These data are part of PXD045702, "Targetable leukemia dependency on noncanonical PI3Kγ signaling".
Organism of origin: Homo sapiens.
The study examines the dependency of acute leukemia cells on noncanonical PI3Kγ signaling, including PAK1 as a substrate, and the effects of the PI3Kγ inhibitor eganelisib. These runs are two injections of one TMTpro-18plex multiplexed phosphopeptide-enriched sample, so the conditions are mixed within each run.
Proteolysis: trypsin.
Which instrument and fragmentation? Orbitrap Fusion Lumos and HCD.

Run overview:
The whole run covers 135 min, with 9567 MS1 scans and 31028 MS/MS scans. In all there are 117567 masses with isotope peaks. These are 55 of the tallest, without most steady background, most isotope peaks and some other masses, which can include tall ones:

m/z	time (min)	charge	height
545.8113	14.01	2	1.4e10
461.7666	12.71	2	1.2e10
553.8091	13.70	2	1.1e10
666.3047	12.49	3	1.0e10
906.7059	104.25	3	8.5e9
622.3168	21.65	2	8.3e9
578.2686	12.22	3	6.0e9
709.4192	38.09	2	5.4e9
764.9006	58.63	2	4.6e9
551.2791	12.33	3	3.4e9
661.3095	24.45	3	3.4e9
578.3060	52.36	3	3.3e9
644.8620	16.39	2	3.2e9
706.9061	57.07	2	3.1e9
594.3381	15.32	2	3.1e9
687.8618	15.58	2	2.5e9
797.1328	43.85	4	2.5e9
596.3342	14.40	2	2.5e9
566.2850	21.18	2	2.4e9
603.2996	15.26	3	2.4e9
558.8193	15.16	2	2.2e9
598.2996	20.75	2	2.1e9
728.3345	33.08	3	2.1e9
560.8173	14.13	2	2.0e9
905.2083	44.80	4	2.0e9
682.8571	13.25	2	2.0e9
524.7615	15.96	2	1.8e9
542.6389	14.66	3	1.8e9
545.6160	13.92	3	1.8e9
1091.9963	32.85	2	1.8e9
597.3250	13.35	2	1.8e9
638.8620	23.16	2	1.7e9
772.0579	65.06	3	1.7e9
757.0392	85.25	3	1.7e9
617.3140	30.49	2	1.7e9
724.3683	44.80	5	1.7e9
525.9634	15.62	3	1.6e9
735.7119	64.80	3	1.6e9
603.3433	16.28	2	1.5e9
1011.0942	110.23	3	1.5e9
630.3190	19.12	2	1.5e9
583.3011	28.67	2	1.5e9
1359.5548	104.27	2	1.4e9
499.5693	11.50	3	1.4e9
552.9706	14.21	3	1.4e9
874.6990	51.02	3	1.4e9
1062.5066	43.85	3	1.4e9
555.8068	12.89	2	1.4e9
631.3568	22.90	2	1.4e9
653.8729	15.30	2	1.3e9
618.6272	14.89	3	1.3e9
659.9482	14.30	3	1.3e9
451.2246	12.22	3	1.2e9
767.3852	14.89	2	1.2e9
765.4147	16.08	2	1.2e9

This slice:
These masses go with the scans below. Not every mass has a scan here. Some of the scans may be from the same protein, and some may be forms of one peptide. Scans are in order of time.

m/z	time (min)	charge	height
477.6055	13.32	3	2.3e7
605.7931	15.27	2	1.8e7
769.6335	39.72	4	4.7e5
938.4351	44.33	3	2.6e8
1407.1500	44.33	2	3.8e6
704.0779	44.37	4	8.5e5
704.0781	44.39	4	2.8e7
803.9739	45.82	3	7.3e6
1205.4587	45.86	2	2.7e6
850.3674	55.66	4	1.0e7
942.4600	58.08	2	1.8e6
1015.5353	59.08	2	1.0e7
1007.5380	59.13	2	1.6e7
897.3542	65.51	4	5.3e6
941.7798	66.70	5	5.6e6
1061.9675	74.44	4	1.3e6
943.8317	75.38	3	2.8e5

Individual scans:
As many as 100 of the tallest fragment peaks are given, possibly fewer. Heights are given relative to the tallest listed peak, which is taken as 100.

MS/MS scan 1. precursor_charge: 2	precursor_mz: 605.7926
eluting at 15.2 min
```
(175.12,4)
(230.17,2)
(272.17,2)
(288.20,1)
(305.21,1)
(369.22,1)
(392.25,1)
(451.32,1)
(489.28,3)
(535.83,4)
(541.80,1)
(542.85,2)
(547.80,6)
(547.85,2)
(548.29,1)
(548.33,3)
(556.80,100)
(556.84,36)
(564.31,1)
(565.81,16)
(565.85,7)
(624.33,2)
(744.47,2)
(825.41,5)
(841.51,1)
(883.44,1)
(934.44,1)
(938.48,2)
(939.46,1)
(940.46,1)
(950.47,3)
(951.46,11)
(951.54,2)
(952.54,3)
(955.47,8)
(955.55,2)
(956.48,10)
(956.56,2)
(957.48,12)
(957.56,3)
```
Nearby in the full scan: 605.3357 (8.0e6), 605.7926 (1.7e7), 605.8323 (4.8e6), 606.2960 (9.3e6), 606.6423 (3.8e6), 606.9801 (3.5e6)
Sequence: [+304.2071]-SYS[+79.9663]SNLR
Confidence: highly likely
Fragment matches: 175.12 is y1 | 288.20 is y2 | 489.28 is y4 | 392.25 is b1 | 624.33 is b3-H3PO4 | 825.41 is b5-H3PO4 | 938.48 is b6-H3PO4 | 556.80 is prec-H3PO4++ | 305.21 is intact tag

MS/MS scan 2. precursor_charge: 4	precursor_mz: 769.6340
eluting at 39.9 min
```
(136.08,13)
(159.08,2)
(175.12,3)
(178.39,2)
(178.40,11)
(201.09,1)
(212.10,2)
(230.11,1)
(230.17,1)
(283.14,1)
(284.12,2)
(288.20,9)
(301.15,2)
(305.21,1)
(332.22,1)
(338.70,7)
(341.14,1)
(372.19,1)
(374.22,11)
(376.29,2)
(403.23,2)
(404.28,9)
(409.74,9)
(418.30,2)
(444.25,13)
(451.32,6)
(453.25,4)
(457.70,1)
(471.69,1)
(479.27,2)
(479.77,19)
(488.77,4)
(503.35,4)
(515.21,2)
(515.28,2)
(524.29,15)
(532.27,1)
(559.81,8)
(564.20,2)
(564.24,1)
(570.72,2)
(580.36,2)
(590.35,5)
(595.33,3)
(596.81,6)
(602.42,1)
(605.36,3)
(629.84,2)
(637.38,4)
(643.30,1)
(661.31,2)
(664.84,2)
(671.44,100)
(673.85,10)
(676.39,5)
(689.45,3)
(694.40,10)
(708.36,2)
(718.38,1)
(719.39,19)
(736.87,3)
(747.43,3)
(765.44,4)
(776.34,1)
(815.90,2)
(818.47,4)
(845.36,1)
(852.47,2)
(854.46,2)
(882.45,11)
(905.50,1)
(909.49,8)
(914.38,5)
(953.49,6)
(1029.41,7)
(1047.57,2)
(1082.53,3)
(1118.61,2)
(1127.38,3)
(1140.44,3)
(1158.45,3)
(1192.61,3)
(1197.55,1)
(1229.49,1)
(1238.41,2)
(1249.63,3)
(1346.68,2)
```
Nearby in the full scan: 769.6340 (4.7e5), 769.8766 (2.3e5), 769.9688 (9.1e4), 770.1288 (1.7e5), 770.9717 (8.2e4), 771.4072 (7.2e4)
Sequence: [+304.2071]-AASAAAASAAAASAASGS[+79.9663]PGPGEGSAGGEK[+304.2071]
Confidence: highly likely
Fragment matches: 451.32 is y1 | 580.36 is y2 | 637.38 is y3 | 694.40 is y4 | 765.44 is y5 | 852.47 is y6 | 909.49 is y7 | 1192.61 is y10 | 596.81 is y10++ | 1249.63 is y11 | 1346.68 is y12 | 673.85 is y12++ | 605.36 is b4 | 676.39 is b5 | 747.43 is b6 | 818.47 is b7 | 905.50 is b8 | 1047.57 is b10 | 1118.61 is b11 | 338.70 is y4-H2O++ | 374.22 is y5-H2O++ | 664.84 is y12-H2O++ | 708.36 is y13-H3PO4++ | 736.87 is y14-H3PO4++ | 815.90 is y16-H3PO4++ | 212.10 is int. GPG | 230.11 is int. ASA | 284.12 is int. PGE | 301.15 is int. ASAA | 341.14 is int. GPGE | 305.21 is intact tag

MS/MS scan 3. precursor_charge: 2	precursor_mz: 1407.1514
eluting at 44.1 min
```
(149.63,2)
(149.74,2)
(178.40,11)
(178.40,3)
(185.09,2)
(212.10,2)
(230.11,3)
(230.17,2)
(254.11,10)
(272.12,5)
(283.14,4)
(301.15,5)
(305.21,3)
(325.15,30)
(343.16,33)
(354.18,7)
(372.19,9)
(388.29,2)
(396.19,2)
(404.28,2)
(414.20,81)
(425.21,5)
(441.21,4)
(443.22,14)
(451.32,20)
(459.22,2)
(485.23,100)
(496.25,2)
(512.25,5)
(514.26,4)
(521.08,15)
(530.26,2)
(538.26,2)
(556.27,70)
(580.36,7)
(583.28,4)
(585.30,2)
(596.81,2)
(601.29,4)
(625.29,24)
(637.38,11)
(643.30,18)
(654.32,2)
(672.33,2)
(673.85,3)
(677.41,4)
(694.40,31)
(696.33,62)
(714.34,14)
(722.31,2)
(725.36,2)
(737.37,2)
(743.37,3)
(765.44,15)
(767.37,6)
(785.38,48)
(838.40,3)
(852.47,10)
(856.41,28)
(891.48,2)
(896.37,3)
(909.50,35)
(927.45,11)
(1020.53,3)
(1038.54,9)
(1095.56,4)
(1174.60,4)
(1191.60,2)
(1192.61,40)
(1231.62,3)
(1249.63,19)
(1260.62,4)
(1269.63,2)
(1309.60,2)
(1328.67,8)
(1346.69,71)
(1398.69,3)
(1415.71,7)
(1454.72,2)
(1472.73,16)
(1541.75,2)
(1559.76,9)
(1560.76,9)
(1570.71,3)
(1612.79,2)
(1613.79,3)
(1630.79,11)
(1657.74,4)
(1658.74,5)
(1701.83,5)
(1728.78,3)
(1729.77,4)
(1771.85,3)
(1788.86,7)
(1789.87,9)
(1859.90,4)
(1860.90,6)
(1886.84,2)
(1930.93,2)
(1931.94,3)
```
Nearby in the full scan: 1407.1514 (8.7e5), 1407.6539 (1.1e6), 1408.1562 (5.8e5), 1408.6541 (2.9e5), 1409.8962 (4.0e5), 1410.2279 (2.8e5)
Against scan 2, this peptide measures about 262.22 Da lighter. The peaks in common include scan 2's y3, y4, y5, y6, y7, y10, y11 and y12.
Sequence: [+42.0106]-AASAAAASAAAASAASGS[+79.9663]PGPGEGSAGGEK[+304.2071]
Confidence: almost certain
Fragment matches: 451.32 is y1 | 580.36 is y2 | 637.38 is y3 | 694.40 is y4 | 765.44 is y5 | 852.47 is y6 | 909.50 is y7 | 1038.54 is y8 | 1095.56 is y9 | 1192.61 is y10 | 1249.63 is y11 | 1346.69 is y12 | 1570.71 is y14 | 1657.74 is y15 | 1728.78 is y16 | 1886.84 is y18 | 185.09 is b2 | 272.12 is b3 | 343.16 is b4 | 414.20 is b5 | 485.23 is b6 | 556.27 is b7 | 643.30 is b8 | 714.34 is b9 | 785.38 is b10 | 856.41 is b11 | 927.45 is b12 | 891.48 is y7-H2O | 1020.53 is y8-H2O | 1174.60 is y10-H2O | 1231.62 is y11-H2O | 1328.67 is y12-H2O | 1415.71 is y13-H3PO4 | 1472.73 is y14-H3PO4 | 1559.76 is y15-H3PO4 | 1630.79 is y16-H3PO4 | 1701.83 is y17-H3PO4 | 1788.86 is y18-H3PO4 | 1859.90 is y19-H3PO4 | 1930.93 is y20-H3PO4 | 254.11 is b3-H2O | 325.15 is b4-H2O | 396.19 is b5-H2O | 538.26 is b7-H2O | 625.29 is b8-H2O | 696.33 is b9-H2O | 767.37 is b10-H2O | 838.40 is b11-H2O | 212.10 is int. GPG | 230.11 is int. ASA | 301.15 is int. ASAA | 305.21 is intact tag | 1560.76 is y15-H3PO4 isotope | 1658.74 is y15 isotope | 1729.77 is y16 isotope | 1789.87 is y18-H3PO4 isotope | 1860.90 is y19-H3PO4 isotope | 1931.94 is y20-H3PO4 isotope

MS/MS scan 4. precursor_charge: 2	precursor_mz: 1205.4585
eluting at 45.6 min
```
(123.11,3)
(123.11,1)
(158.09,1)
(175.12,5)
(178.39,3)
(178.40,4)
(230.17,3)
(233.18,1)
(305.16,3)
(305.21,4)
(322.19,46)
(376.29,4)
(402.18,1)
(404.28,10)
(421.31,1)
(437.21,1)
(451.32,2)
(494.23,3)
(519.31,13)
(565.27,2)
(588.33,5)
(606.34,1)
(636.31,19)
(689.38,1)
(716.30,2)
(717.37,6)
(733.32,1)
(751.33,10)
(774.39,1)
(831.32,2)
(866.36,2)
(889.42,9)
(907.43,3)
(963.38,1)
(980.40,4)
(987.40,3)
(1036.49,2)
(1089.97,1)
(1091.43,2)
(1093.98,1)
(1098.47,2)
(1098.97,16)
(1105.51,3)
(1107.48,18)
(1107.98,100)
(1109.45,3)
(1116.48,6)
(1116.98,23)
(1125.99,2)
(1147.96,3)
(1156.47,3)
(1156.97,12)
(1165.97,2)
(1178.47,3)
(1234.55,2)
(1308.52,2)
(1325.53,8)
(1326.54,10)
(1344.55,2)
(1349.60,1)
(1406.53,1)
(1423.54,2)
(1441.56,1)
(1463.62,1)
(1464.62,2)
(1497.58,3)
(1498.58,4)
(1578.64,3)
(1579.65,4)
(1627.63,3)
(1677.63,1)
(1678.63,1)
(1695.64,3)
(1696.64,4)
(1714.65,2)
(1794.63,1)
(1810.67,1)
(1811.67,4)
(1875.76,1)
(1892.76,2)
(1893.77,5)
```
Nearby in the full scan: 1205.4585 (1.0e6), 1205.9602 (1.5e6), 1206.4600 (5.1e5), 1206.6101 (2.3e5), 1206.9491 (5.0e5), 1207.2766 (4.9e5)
Sequence: [+304.2071]-VDS[+79.9663]EGDFS[+79.9663]ENDDAAGDFR
Confidence: almost certain
Fragment matches: 175.12 is y1 | 322.19 is y2 | 437.21 is y3 | 494.23 is y4 | 565.27 is y5 | 636.31 is y6 | 751.33 is y7 | 866.36 is y8 | 980.40 is y9 | 1109.45 is y10 | 404.28 is b1 | 519.31 is b2 | 987.40 is b6 | 158.09 is y1-NH3 | 305.16 is y2-NH3 | 733.32 is y7-H2O | 963.38 is y9-NH3 | 1091.43 is y10-H2O | 1178.47 is y11-H3PO4 | 1325.53 is y12-H3PO4 | 1497.58 is y14-H3PO4 | 588.33 is b3-H3PO4 | 717.37 is b4-H3PO4 | 774.39 is b5-H3PO4 | 889.42 is b6-H3PO4 | 1036.49 is b7-H3PO4 | 376.29 is a1 | 1156.47 is prec-H3PO4++ | 305.21 is intact tag | 1326.54 is y12-H3PO4 isotope | 1498.58 is y14-H3PO4 isotope

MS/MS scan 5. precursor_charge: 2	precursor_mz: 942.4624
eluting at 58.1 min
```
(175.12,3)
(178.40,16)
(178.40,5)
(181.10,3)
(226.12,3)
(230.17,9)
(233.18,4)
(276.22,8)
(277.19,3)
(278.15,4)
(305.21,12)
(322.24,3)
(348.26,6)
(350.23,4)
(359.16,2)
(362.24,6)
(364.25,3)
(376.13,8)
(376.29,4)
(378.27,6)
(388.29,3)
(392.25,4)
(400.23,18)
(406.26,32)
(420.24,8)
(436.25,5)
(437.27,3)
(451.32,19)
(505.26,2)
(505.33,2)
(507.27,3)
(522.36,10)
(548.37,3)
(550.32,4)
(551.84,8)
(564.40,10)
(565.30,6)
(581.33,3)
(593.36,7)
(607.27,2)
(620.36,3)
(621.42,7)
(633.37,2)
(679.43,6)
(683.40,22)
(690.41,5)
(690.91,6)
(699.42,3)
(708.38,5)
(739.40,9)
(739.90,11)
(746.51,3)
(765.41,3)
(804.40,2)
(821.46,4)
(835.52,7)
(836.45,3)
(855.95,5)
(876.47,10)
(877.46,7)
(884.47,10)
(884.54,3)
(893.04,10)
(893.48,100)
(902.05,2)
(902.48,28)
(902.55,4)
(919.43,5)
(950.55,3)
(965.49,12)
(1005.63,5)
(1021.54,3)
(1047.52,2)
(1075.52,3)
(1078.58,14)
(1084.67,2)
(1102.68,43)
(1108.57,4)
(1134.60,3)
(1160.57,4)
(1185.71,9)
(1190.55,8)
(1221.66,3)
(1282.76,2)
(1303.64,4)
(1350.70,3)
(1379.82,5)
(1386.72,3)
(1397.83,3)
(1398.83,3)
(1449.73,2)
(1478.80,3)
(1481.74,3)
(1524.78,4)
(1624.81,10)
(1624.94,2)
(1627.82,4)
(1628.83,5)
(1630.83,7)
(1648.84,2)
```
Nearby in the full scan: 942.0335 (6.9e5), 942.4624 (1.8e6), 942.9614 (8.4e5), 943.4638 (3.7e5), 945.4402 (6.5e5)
Sequence: [+304.2071]-MEISAELPQT[+79.9663]PQR
Confidence: almost certain
Fragment matches: 175.12 is y1 | 400.23 is y3 | 919.43 is y7 | 436.25 is b1 | 565.30 is b2 | 765.41 is b4 | 836.45 is b5 | 965.49 is b6 | 1078.58 is b7 | 708.38 is y6-H3PO4 | 821.46 is y7-H3PO4 | 1021.54 is y9-H3PO4 | 1108.57 is y10-H3PO4 | 1221.66 is y11-H3PO4 | 1350.70 is y12-H3PO4 | 1386.72 is b10-H3PO4 | 893.48 is prec-H3PO4++ | 305.21 is intact tag

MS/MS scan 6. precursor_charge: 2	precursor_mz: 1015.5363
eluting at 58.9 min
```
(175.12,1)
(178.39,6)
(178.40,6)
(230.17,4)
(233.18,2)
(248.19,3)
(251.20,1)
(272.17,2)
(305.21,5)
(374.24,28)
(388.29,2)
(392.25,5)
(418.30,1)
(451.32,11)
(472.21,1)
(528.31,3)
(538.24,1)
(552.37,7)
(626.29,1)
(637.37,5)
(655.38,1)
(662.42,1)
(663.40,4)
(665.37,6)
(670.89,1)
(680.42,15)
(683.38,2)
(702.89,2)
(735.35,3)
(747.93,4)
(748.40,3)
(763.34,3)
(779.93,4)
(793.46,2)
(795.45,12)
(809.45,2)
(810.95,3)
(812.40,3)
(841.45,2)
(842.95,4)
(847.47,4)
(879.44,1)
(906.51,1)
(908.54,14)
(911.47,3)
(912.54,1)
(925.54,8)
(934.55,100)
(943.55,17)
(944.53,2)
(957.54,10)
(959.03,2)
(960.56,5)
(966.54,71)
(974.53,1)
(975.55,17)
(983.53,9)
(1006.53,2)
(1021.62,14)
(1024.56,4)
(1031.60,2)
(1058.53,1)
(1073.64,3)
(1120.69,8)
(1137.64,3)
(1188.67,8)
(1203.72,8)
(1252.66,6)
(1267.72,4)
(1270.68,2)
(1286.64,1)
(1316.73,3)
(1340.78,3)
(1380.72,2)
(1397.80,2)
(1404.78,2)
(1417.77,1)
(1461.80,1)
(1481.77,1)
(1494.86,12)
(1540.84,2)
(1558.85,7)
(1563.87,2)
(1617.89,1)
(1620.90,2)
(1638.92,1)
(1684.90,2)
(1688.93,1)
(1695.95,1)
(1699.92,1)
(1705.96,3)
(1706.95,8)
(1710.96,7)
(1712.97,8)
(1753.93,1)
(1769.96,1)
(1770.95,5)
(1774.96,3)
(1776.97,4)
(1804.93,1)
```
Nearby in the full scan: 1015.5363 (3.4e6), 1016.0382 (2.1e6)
Sequence: [+304.2071]-S[+79.9663]PGHM[+15.9949]VILDQTK[+304.2071]
Confidence: almost certain
Fragment matches: 451.32 is y1 | 552.37 is y2 | 680.42 is y3 | 795.45 is y4 | 908.54 is y5 | 1021.62 is y6 | 1120.69 is y7 | 1267.72 is y8 | 1404.78 is y9 | 702.89 is y9++ | 1461.80 is y10 | 1558.85 is y11 | 779.93 is y11++ | 472.21 is b1 | 626.29 is b3 | 763.34 is b4 | 662.42 is y3-H2O | 663.40 is y3-NH3 | 1203.72 is y8-CH4SO | 1340.78 is y9-CH4SO | 670.89 is y9-CH4SO++ | 1397.80 is y10-CH4SO | 1494.86 is y11-CH4SO | 1540.84 is y11-H2O | 747.93 is y11-CH4SO++ | 528.31 is b3-H3PO4 | 665.37 is b4-H3PO4 | 812.40 is b5-H3PO4 | 911.47 is b6-H3PO4 | 1024.56 is b7-H3PO4 | 1058.53 is b7-CH4SO | 1137.64 is b8-H3PO4 | 1252.66 is b9-H3PO4 | 1286.64 is b9-CH4SO | 1380.72 is b10-H3PO4 | 1481.77 is b11-H3PO4 | 735.35 is a4 | 966.54 is prec-H3PO4++ | 983.53 is prec-CH4SO++ | 1006.53 is prec-H2O++ | 538.24 is int. PGHM[+15.9949]V | 305.21 is intact tag

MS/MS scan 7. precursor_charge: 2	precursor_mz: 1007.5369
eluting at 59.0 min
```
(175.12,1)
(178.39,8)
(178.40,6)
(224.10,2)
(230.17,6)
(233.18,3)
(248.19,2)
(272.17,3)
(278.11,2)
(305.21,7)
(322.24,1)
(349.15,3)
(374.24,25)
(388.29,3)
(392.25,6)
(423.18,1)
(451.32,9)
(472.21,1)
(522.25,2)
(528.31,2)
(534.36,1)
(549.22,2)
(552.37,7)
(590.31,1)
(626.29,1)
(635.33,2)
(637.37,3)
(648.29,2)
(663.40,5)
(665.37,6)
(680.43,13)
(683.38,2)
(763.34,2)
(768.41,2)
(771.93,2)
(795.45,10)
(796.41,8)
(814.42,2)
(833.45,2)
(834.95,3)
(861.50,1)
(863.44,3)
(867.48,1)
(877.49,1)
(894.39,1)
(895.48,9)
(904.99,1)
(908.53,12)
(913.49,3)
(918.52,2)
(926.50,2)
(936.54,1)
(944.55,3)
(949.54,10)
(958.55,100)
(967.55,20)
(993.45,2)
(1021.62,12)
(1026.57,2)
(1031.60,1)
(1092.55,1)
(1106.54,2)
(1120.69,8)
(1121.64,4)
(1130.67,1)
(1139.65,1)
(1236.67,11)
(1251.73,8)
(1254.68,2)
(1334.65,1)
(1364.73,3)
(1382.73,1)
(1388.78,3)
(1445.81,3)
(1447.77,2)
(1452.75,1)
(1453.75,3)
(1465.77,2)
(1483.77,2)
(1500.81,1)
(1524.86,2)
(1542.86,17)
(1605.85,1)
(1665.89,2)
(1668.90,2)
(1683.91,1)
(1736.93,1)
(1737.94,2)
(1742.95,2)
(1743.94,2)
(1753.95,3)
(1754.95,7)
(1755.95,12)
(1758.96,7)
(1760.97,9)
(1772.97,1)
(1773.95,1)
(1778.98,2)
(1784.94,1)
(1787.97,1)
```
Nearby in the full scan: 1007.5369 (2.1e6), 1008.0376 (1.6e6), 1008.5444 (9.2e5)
Against scan 6, this peptide measures about 16.00 Da lighter. Recurring here: that scan's b4, y1, y2, y3, y4, y5, y6 and y7. Shifted by that mass, divided by the ion's charge: scan 6's y8 to 1251.73, y9 to 1388.78, y10 to 1445.81, y11 to 1542.86, y11++ to 771.93.
Sequence: [+304.2071]-S[+79.9663]PGHMVILDQTK[+304.2071]
Confidence: almost certain
Fragment matches: 451.32 is y1 | 552.37 is y2 | 680.43 is y3 | 795.45 is y4 | 908.53 is y5 | 1021.62 is y6 | 1120.69 is y7 | 1251.73 is y8 | 1388.78 is y9 | 1445.81 is y10 | 1542.86 is y11 | 771.93 is y11++ | 472.21 is b1 | 626.29 is b3 | 763.34 is b4 | 894.39 is b5 | 993.45 is b6 | 1106.54 is b7 | 1334.65 is b9 | 534.36 is y2-H2O | 663.40 is y3-NH3 | 1524.86 is y11-H2O | 528.31 is b3-H3PO4 | 665.37 is b4-H3PO4 | 796.41 is b5-H3PO4 | 895.48 is b6-H3PO4 | 1121.64 is b8-H3PO4 | 1236.67 is b9-H3PO4 | 1364.73 is b10-H3PO4 | 1465.77 is b11-H3PO4 | 958.55 is prec-H3PO4++ | 423.18 is int. PGHM | 522.25 is int. PGHMV | 635.33 is int. PGHMVI | 305.21 is intact tag

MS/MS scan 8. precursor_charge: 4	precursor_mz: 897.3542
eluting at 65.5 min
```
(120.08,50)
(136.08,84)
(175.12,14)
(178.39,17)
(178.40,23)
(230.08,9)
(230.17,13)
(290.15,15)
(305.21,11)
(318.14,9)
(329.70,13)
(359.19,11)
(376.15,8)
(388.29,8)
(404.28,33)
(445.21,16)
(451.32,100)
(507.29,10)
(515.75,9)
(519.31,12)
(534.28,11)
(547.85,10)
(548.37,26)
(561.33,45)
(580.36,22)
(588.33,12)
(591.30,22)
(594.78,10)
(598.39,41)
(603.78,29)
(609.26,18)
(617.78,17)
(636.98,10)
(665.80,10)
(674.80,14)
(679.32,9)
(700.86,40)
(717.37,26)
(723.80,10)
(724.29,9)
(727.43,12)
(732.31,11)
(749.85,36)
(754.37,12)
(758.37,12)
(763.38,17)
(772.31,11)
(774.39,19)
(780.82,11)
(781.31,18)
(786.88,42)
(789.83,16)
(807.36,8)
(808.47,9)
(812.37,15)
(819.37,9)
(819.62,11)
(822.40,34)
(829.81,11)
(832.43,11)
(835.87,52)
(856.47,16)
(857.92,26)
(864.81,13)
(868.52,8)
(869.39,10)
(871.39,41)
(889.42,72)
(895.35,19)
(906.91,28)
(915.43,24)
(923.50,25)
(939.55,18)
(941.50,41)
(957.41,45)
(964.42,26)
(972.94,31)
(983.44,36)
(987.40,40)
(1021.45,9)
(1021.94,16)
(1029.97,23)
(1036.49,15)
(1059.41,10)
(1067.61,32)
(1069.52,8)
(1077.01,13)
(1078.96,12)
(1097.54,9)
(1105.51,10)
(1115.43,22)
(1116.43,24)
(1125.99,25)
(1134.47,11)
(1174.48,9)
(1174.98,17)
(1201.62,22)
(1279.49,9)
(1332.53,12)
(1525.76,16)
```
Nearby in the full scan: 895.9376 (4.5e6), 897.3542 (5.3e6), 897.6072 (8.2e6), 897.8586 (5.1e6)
Against scan 4, this peptide measures about 1176.49 Da heavier. Recurring here: that scan's b1, b2 and b6.
Sequence: [+304.2071]-VDS[+79.9663]EGDFS[+79.9663]ENDDAAGDFRS[+79.9663]GDEEFK[+304.2071]
Confidence: almost certain
Fragment matches: 451.32 is y1 | 598.39 is y2 | 727.43 is y3 | 856.47 is y4 | 749.85 is y9++ | 807.36 is y10++ | 835.87 is y11++ | 871.39 is y12++ | 906.91 is y13++ | 964.42 is y14++ | 1021.94 is y15++ | 1078.96 is y16++ | 404.28 is b1 | 519.31 is b2 | 987.40 is b6 | 1134.47 is b7 | 1097.54 is y7-H3PO4 | 700.86 is y9-H3PO4++ | 758.37 is y10-H3PO4++ | 786.88 is y11-H3PO4++ | 822.40 is y12-H3PO4++ | 857.92 is y13-H3PO4++ | 915.43 is y14-H3PO4++ | 972.94 is y15-H3PO4++ | 1029.97 is y16-H3PO4++ | 588.33 is b3-H3PO4 | 717.37 is b4-H3PO4 | 774.39 is b5-H3PO4 | 889.42 is b6-H3PO4 | 1036.49 is b7-H3PO4 | 1332.53 is b9-H3PO4 | 230.08 is int. ND | 120.08 is imm. F | 305.21 is intact tag

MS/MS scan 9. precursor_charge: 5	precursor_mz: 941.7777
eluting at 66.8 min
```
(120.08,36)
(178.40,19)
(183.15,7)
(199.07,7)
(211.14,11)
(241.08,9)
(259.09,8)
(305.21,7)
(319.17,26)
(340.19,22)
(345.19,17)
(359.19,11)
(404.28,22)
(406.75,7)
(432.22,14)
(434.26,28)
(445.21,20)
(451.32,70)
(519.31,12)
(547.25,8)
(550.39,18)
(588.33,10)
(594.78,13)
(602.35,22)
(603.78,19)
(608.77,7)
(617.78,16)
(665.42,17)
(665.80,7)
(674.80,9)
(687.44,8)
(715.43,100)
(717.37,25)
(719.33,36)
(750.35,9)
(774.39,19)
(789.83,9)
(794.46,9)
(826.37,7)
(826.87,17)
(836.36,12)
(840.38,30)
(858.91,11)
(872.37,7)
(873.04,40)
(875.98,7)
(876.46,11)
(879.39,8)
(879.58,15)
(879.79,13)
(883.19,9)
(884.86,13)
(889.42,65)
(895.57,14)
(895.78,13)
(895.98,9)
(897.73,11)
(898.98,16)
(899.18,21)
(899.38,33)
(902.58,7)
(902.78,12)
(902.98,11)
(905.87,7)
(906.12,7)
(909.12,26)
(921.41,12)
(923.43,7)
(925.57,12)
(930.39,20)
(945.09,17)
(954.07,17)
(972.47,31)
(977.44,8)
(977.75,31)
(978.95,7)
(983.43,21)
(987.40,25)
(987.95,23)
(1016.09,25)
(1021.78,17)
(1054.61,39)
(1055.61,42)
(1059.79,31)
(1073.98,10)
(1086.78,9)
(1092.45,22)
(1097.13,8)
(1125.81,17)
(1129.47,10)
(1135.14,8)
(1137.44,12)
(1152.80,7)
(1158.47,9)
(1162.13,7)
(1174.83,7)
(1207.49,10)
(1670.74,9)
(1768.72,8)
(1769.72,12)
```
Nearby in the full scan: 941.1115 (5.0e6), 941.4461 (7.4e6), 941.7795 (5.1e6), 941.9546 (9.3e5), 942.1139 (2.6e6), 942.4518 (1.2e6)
Relative to scan 8, this peptide measures about 1118.46 Da heavier. Recurring here: that scan's b1, b2 and b6.
Sequence: [+304.2071]-VDS[+79.9663]EGDFS[+79.9663]ENDDAAGDFRS[+79.9663]GDEEFK[+304.2071]GEDELC[+57.0215]DSGR
Confidence: almost certain
Fragment matches: 319.17 is y3 | 836.36 is y7 | 1137.44 is y10 | 858.91 is y12++ | 923.43 is y13++ | 987.95 is y14++ | 1073.98 is y16++ | 873.04 is y19+++ | 930.39 is y21+++ | 954.07 is y22+++ | 977.75 is y23+++ | 1016.09 is y24+++ | 1092.45 is y26+++ | 404.28 is b1 | 519.31 is b2 | 872.37 is b5 | 987.40 is b6 | 978.95 is y14-H2O++ | 588.33 is b3-H3PO4 | 717.37 is b4-H3PO4 | 774.39 is b5-H3PO4 | 889.42 is b6-H3PO4 | 120.08 is imm. F | 305.21 is intact tag

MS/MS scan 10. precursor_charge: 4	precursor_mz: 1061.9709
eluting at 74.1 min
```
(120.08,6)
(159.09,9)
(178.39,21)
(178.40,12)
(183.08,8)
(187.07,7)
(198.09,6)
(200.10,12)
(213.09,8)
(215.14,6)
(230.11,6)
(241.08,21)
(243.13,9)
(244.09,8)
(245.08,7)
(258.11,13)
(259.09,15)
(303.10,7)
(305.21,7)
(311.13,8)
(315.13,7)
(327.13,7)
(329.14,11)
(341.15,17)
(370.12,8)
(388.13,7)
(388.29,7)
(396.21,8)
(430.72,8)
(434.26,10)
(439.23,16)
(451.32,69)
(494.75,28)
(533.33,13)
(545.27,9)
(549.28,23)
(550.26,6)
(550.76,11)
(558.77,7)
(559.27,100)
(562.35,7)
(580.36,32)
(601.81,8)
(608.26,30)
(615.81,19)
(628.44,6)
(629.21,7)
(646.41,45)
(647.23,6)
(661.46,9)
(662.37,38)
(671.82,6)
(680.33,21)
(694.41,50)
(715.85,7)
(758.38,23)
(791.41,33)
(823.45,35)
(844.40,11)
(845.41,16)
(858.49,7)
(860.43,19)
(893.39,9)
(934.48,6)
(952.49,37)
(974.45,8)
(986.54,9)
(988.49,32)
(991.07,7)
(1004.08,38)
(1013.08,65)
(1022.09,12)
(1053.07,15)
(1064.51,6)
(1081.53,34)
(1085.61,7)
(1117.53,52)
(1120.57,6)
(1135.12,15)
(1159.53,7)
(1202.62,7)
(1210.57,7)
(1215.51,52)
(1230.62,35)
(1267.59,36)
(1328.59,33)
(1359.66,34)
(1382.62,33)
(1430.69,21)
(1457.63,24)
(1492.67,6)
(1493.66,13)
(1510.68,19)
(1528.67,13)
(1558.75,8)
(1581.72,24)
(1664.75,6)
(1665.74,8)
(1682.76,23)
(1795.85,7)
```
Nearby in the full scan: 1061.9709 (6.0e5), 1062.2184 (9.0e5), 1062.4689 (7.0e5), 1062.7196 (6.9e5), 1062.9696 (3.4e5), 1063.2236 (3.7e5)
Sequence: [+304.2071]-EDIES[+79.9663]QEIEAQEGEDDTFLTAQDGEEEENEK[+304.2071]
Confidence: almost certain
Fragment matches: 451.32 is y1 | 580.36 is y2 | 694.41 is y3 | 823.45 is y4 | 952.49 is y5 | 1081.53 is y6 | 1210.57 is y7 | 1267.59 is y8 | 1382.62 is y9 | 1510.68 is y10 | 1581.72 is y11 | 1682.76 is y12 | 1795.85 is y13 | 434.26 is b1 | 549.28 is b2 | 662.37 is b3 | 791.41 is b4 | 1215.51 is b7 | 1328.59 is b8 | 1457.63 is b9 | 1528.67 is b10 | 562.35 is y2-H2O | 934.48 is y5-H2O | 1064.51 is y6-NH3 | 1492.67 is y10-H2O | 1493.66 is y10-NH3 | 1664.75 is y12-H2O | 1665.74 is y12-NH3 | 860.43 is b5-H3PO4 | 988.49 is b6-H3PO4 | 1117.53 is b7-H3PO4 | 1230.62 is b8-H3PO4 | 1359.66 is b9-H3PO4 | 1430.69 is b10-H3PO4 | 1558.75 is b11-H3PO4 | 187.07 is int. EG | 200.10 is int. AQ | 215.14 is int. LT | 230.11 is int. QE-CO | 241.08 is int. EE-H2O | 243.13 is int. IE | 244.09 is int. QD | 245.08 is int. ED | 258.11 is int. QE | 259.09 is int. EE | 311.13 is int. EAQ-H2O | 315.13 is int. QEG | 329.14 is int. EAQ | 370.12 is int. EEE-H2O | 388.13 is int. EEE | 120.08 is imm. F | 305.21 is intact tag

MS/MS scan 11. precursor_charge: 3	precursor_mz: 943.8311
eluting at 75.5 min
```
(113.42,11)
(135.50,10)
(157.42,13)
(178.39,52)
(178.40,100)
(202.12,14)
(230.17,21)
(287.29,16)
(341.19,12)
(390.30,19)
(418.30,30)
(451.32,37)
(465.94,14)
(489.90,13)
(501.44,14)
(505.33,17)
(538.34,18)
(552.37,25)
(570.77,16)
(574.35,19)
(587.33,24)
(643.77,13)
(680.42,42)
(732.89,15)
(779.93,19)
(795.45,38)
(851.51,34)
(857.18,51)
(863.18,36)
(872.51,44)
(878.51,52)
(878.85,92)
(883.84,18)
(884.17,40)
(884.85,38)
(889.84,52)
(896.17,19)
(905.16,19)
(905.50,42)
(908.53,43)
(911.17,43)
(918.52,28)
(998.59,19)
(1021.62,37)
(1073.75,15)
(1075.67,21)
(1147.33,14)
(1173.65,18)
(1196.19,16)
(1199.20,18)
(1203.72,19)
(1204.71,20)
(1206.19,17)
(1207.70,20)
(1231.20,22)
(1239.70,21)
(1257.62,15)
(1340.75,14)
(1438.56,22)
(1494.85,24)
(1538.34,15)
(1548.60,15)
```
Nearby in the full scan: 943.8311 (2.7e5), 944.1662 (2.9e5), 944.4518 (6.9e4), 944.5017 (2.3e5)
Compared with scan 6, the neutral mass is about 799.41 Da heavier. Recurring here: that scan's y1, y2, y3, y4, y5, y6 and y11++.
Sequence: [+304.2071]-ISS[+79.9663]K[+304.2071]S[+79.9663]PGHM[+15.9949]VILDQTK[+304.2071]
Confidence: highly likely
Could also be: [+304.2071]-IS[+79.9663]SK[+304.2071]S[+79.9663]PGHM[+15.9949]VILDQTK[+304.2071] (less likely)
Positional isomers that this scan does not fully resolve.
Fragment matches (first sequence): 451.32 is y1 | 552.37 is y2 | 680.42 is y3 | 795.45 is y4 | 908.53 is y5 | 1021.62 is y6 | 779.93 is y11++ | 418.30 is b1 | 505.33 is b2 | 1203.72 is y8-CH4SO | 1494.85 is y11-CH4SO | 574.35 is b3-H3PO4 | 1173.65 is b5-H3PO4 | 587.33 is b5-H3PO4++ | 732.89 is b8-H3PO4++ | 390.30 is a1 | 911.17 is prec-H3PO4+++

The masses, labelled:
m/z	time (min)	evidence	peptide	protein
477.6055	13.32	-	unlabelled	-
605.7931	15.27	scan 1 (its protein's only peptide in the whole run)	[+304.2071]-SYS[+79.9663]SNLR	PARP8 (rests on one peptide)
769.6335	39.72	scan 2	[+304.2071]-AASAAAASAAAASAASGS[+79.9663]PGPGEGSAGGEK[+304.2071]	TRIM28
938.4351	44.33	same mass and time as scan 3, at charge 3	[+42.0106]-AASAAAASAAAASAASGS[+79.9663]PGPGEGSAGGEK[+304.2071]	TRIM28
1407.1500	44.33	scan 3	[+42.0106]-AASAAAASAAAASAASGS[+79.9663]PGPGEGSAGGEK[+304.2071]	TRIM28
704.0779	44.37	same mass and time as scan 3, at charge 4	[+42.0106]-AASAAAASAAAASAASGS[+79.9663]PGPGEGSAGGEK[+304.2071]	TRIM28
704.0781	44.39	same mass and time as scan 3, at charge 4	[+42.0106]-AASAAAASAAAASAASGS[+79.9663]PGPGEGSAGGEK[+304.2071]	TRIM28
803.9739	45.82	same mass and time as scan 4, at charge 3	[+304.2071]-VDS[+79.9663]EGDFS[+79.9663]ENDDAAGDFR	AKAP8
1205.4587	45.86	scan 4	[+304.2071]-VDS[+79.9663]EGDFS[+79.9663]ENDDAAGDFR	AKAP8
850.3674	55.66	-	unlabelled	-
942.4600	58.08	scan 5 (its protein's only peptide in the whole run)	[+304.2071]-MEISAELPQT[+79.9663]PQR	UBR1 (rests on one peptide)
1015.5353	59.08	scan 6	[+304.2071]-S[+79.9663]PGHM[+15.9949]VILDQTK[+304.2071]	SLTM
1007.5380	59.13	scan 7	[+304.2071]-S[+79.9663]PGHMVILDQTK[+304.2071]	SLTM
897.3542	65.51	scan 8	[+304.2071]-VDS[+79.9663]EGDFS[+79.9663]ENDDAAGDFRS[+79.9663]GDEEFK[+304.2071]	AKAP8
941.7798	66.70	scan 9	[+304.2071]-VDS[+79.9663]EGDFS[+79.9663]ENDDAAGDFRS[+79.9663]GDEEFK[+304.2071]GEDELC[+57.0215]DSGR	AKAP8
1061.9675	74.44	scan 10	[+304.2071]-EDIES[+79.9663]QEIEAQEGEDDTFLTAQDGEEEENEK[+304.2071]	SLTM
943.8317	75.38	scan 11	[+304.2071]-ISS[+79.9663]K[+304.2071]S[+79.9663]PGHM[+15.9949]VILDQTK[+304.2071] (site uncertain)	SLTM

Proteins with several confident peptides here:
- Scans 4, 8 and 9: 3 peptides of A-kinase anchor protein 8 (AKAP8, O43823). These scans cover residues 321-355 of its 692 residues.
- Scans 6, 7, 10 and 11: 3 peptides of SAFB-like transcription modulator (SLTM, Q9NWH9). These scans cover residues 166-196 and 549-564 of its 1034 residues.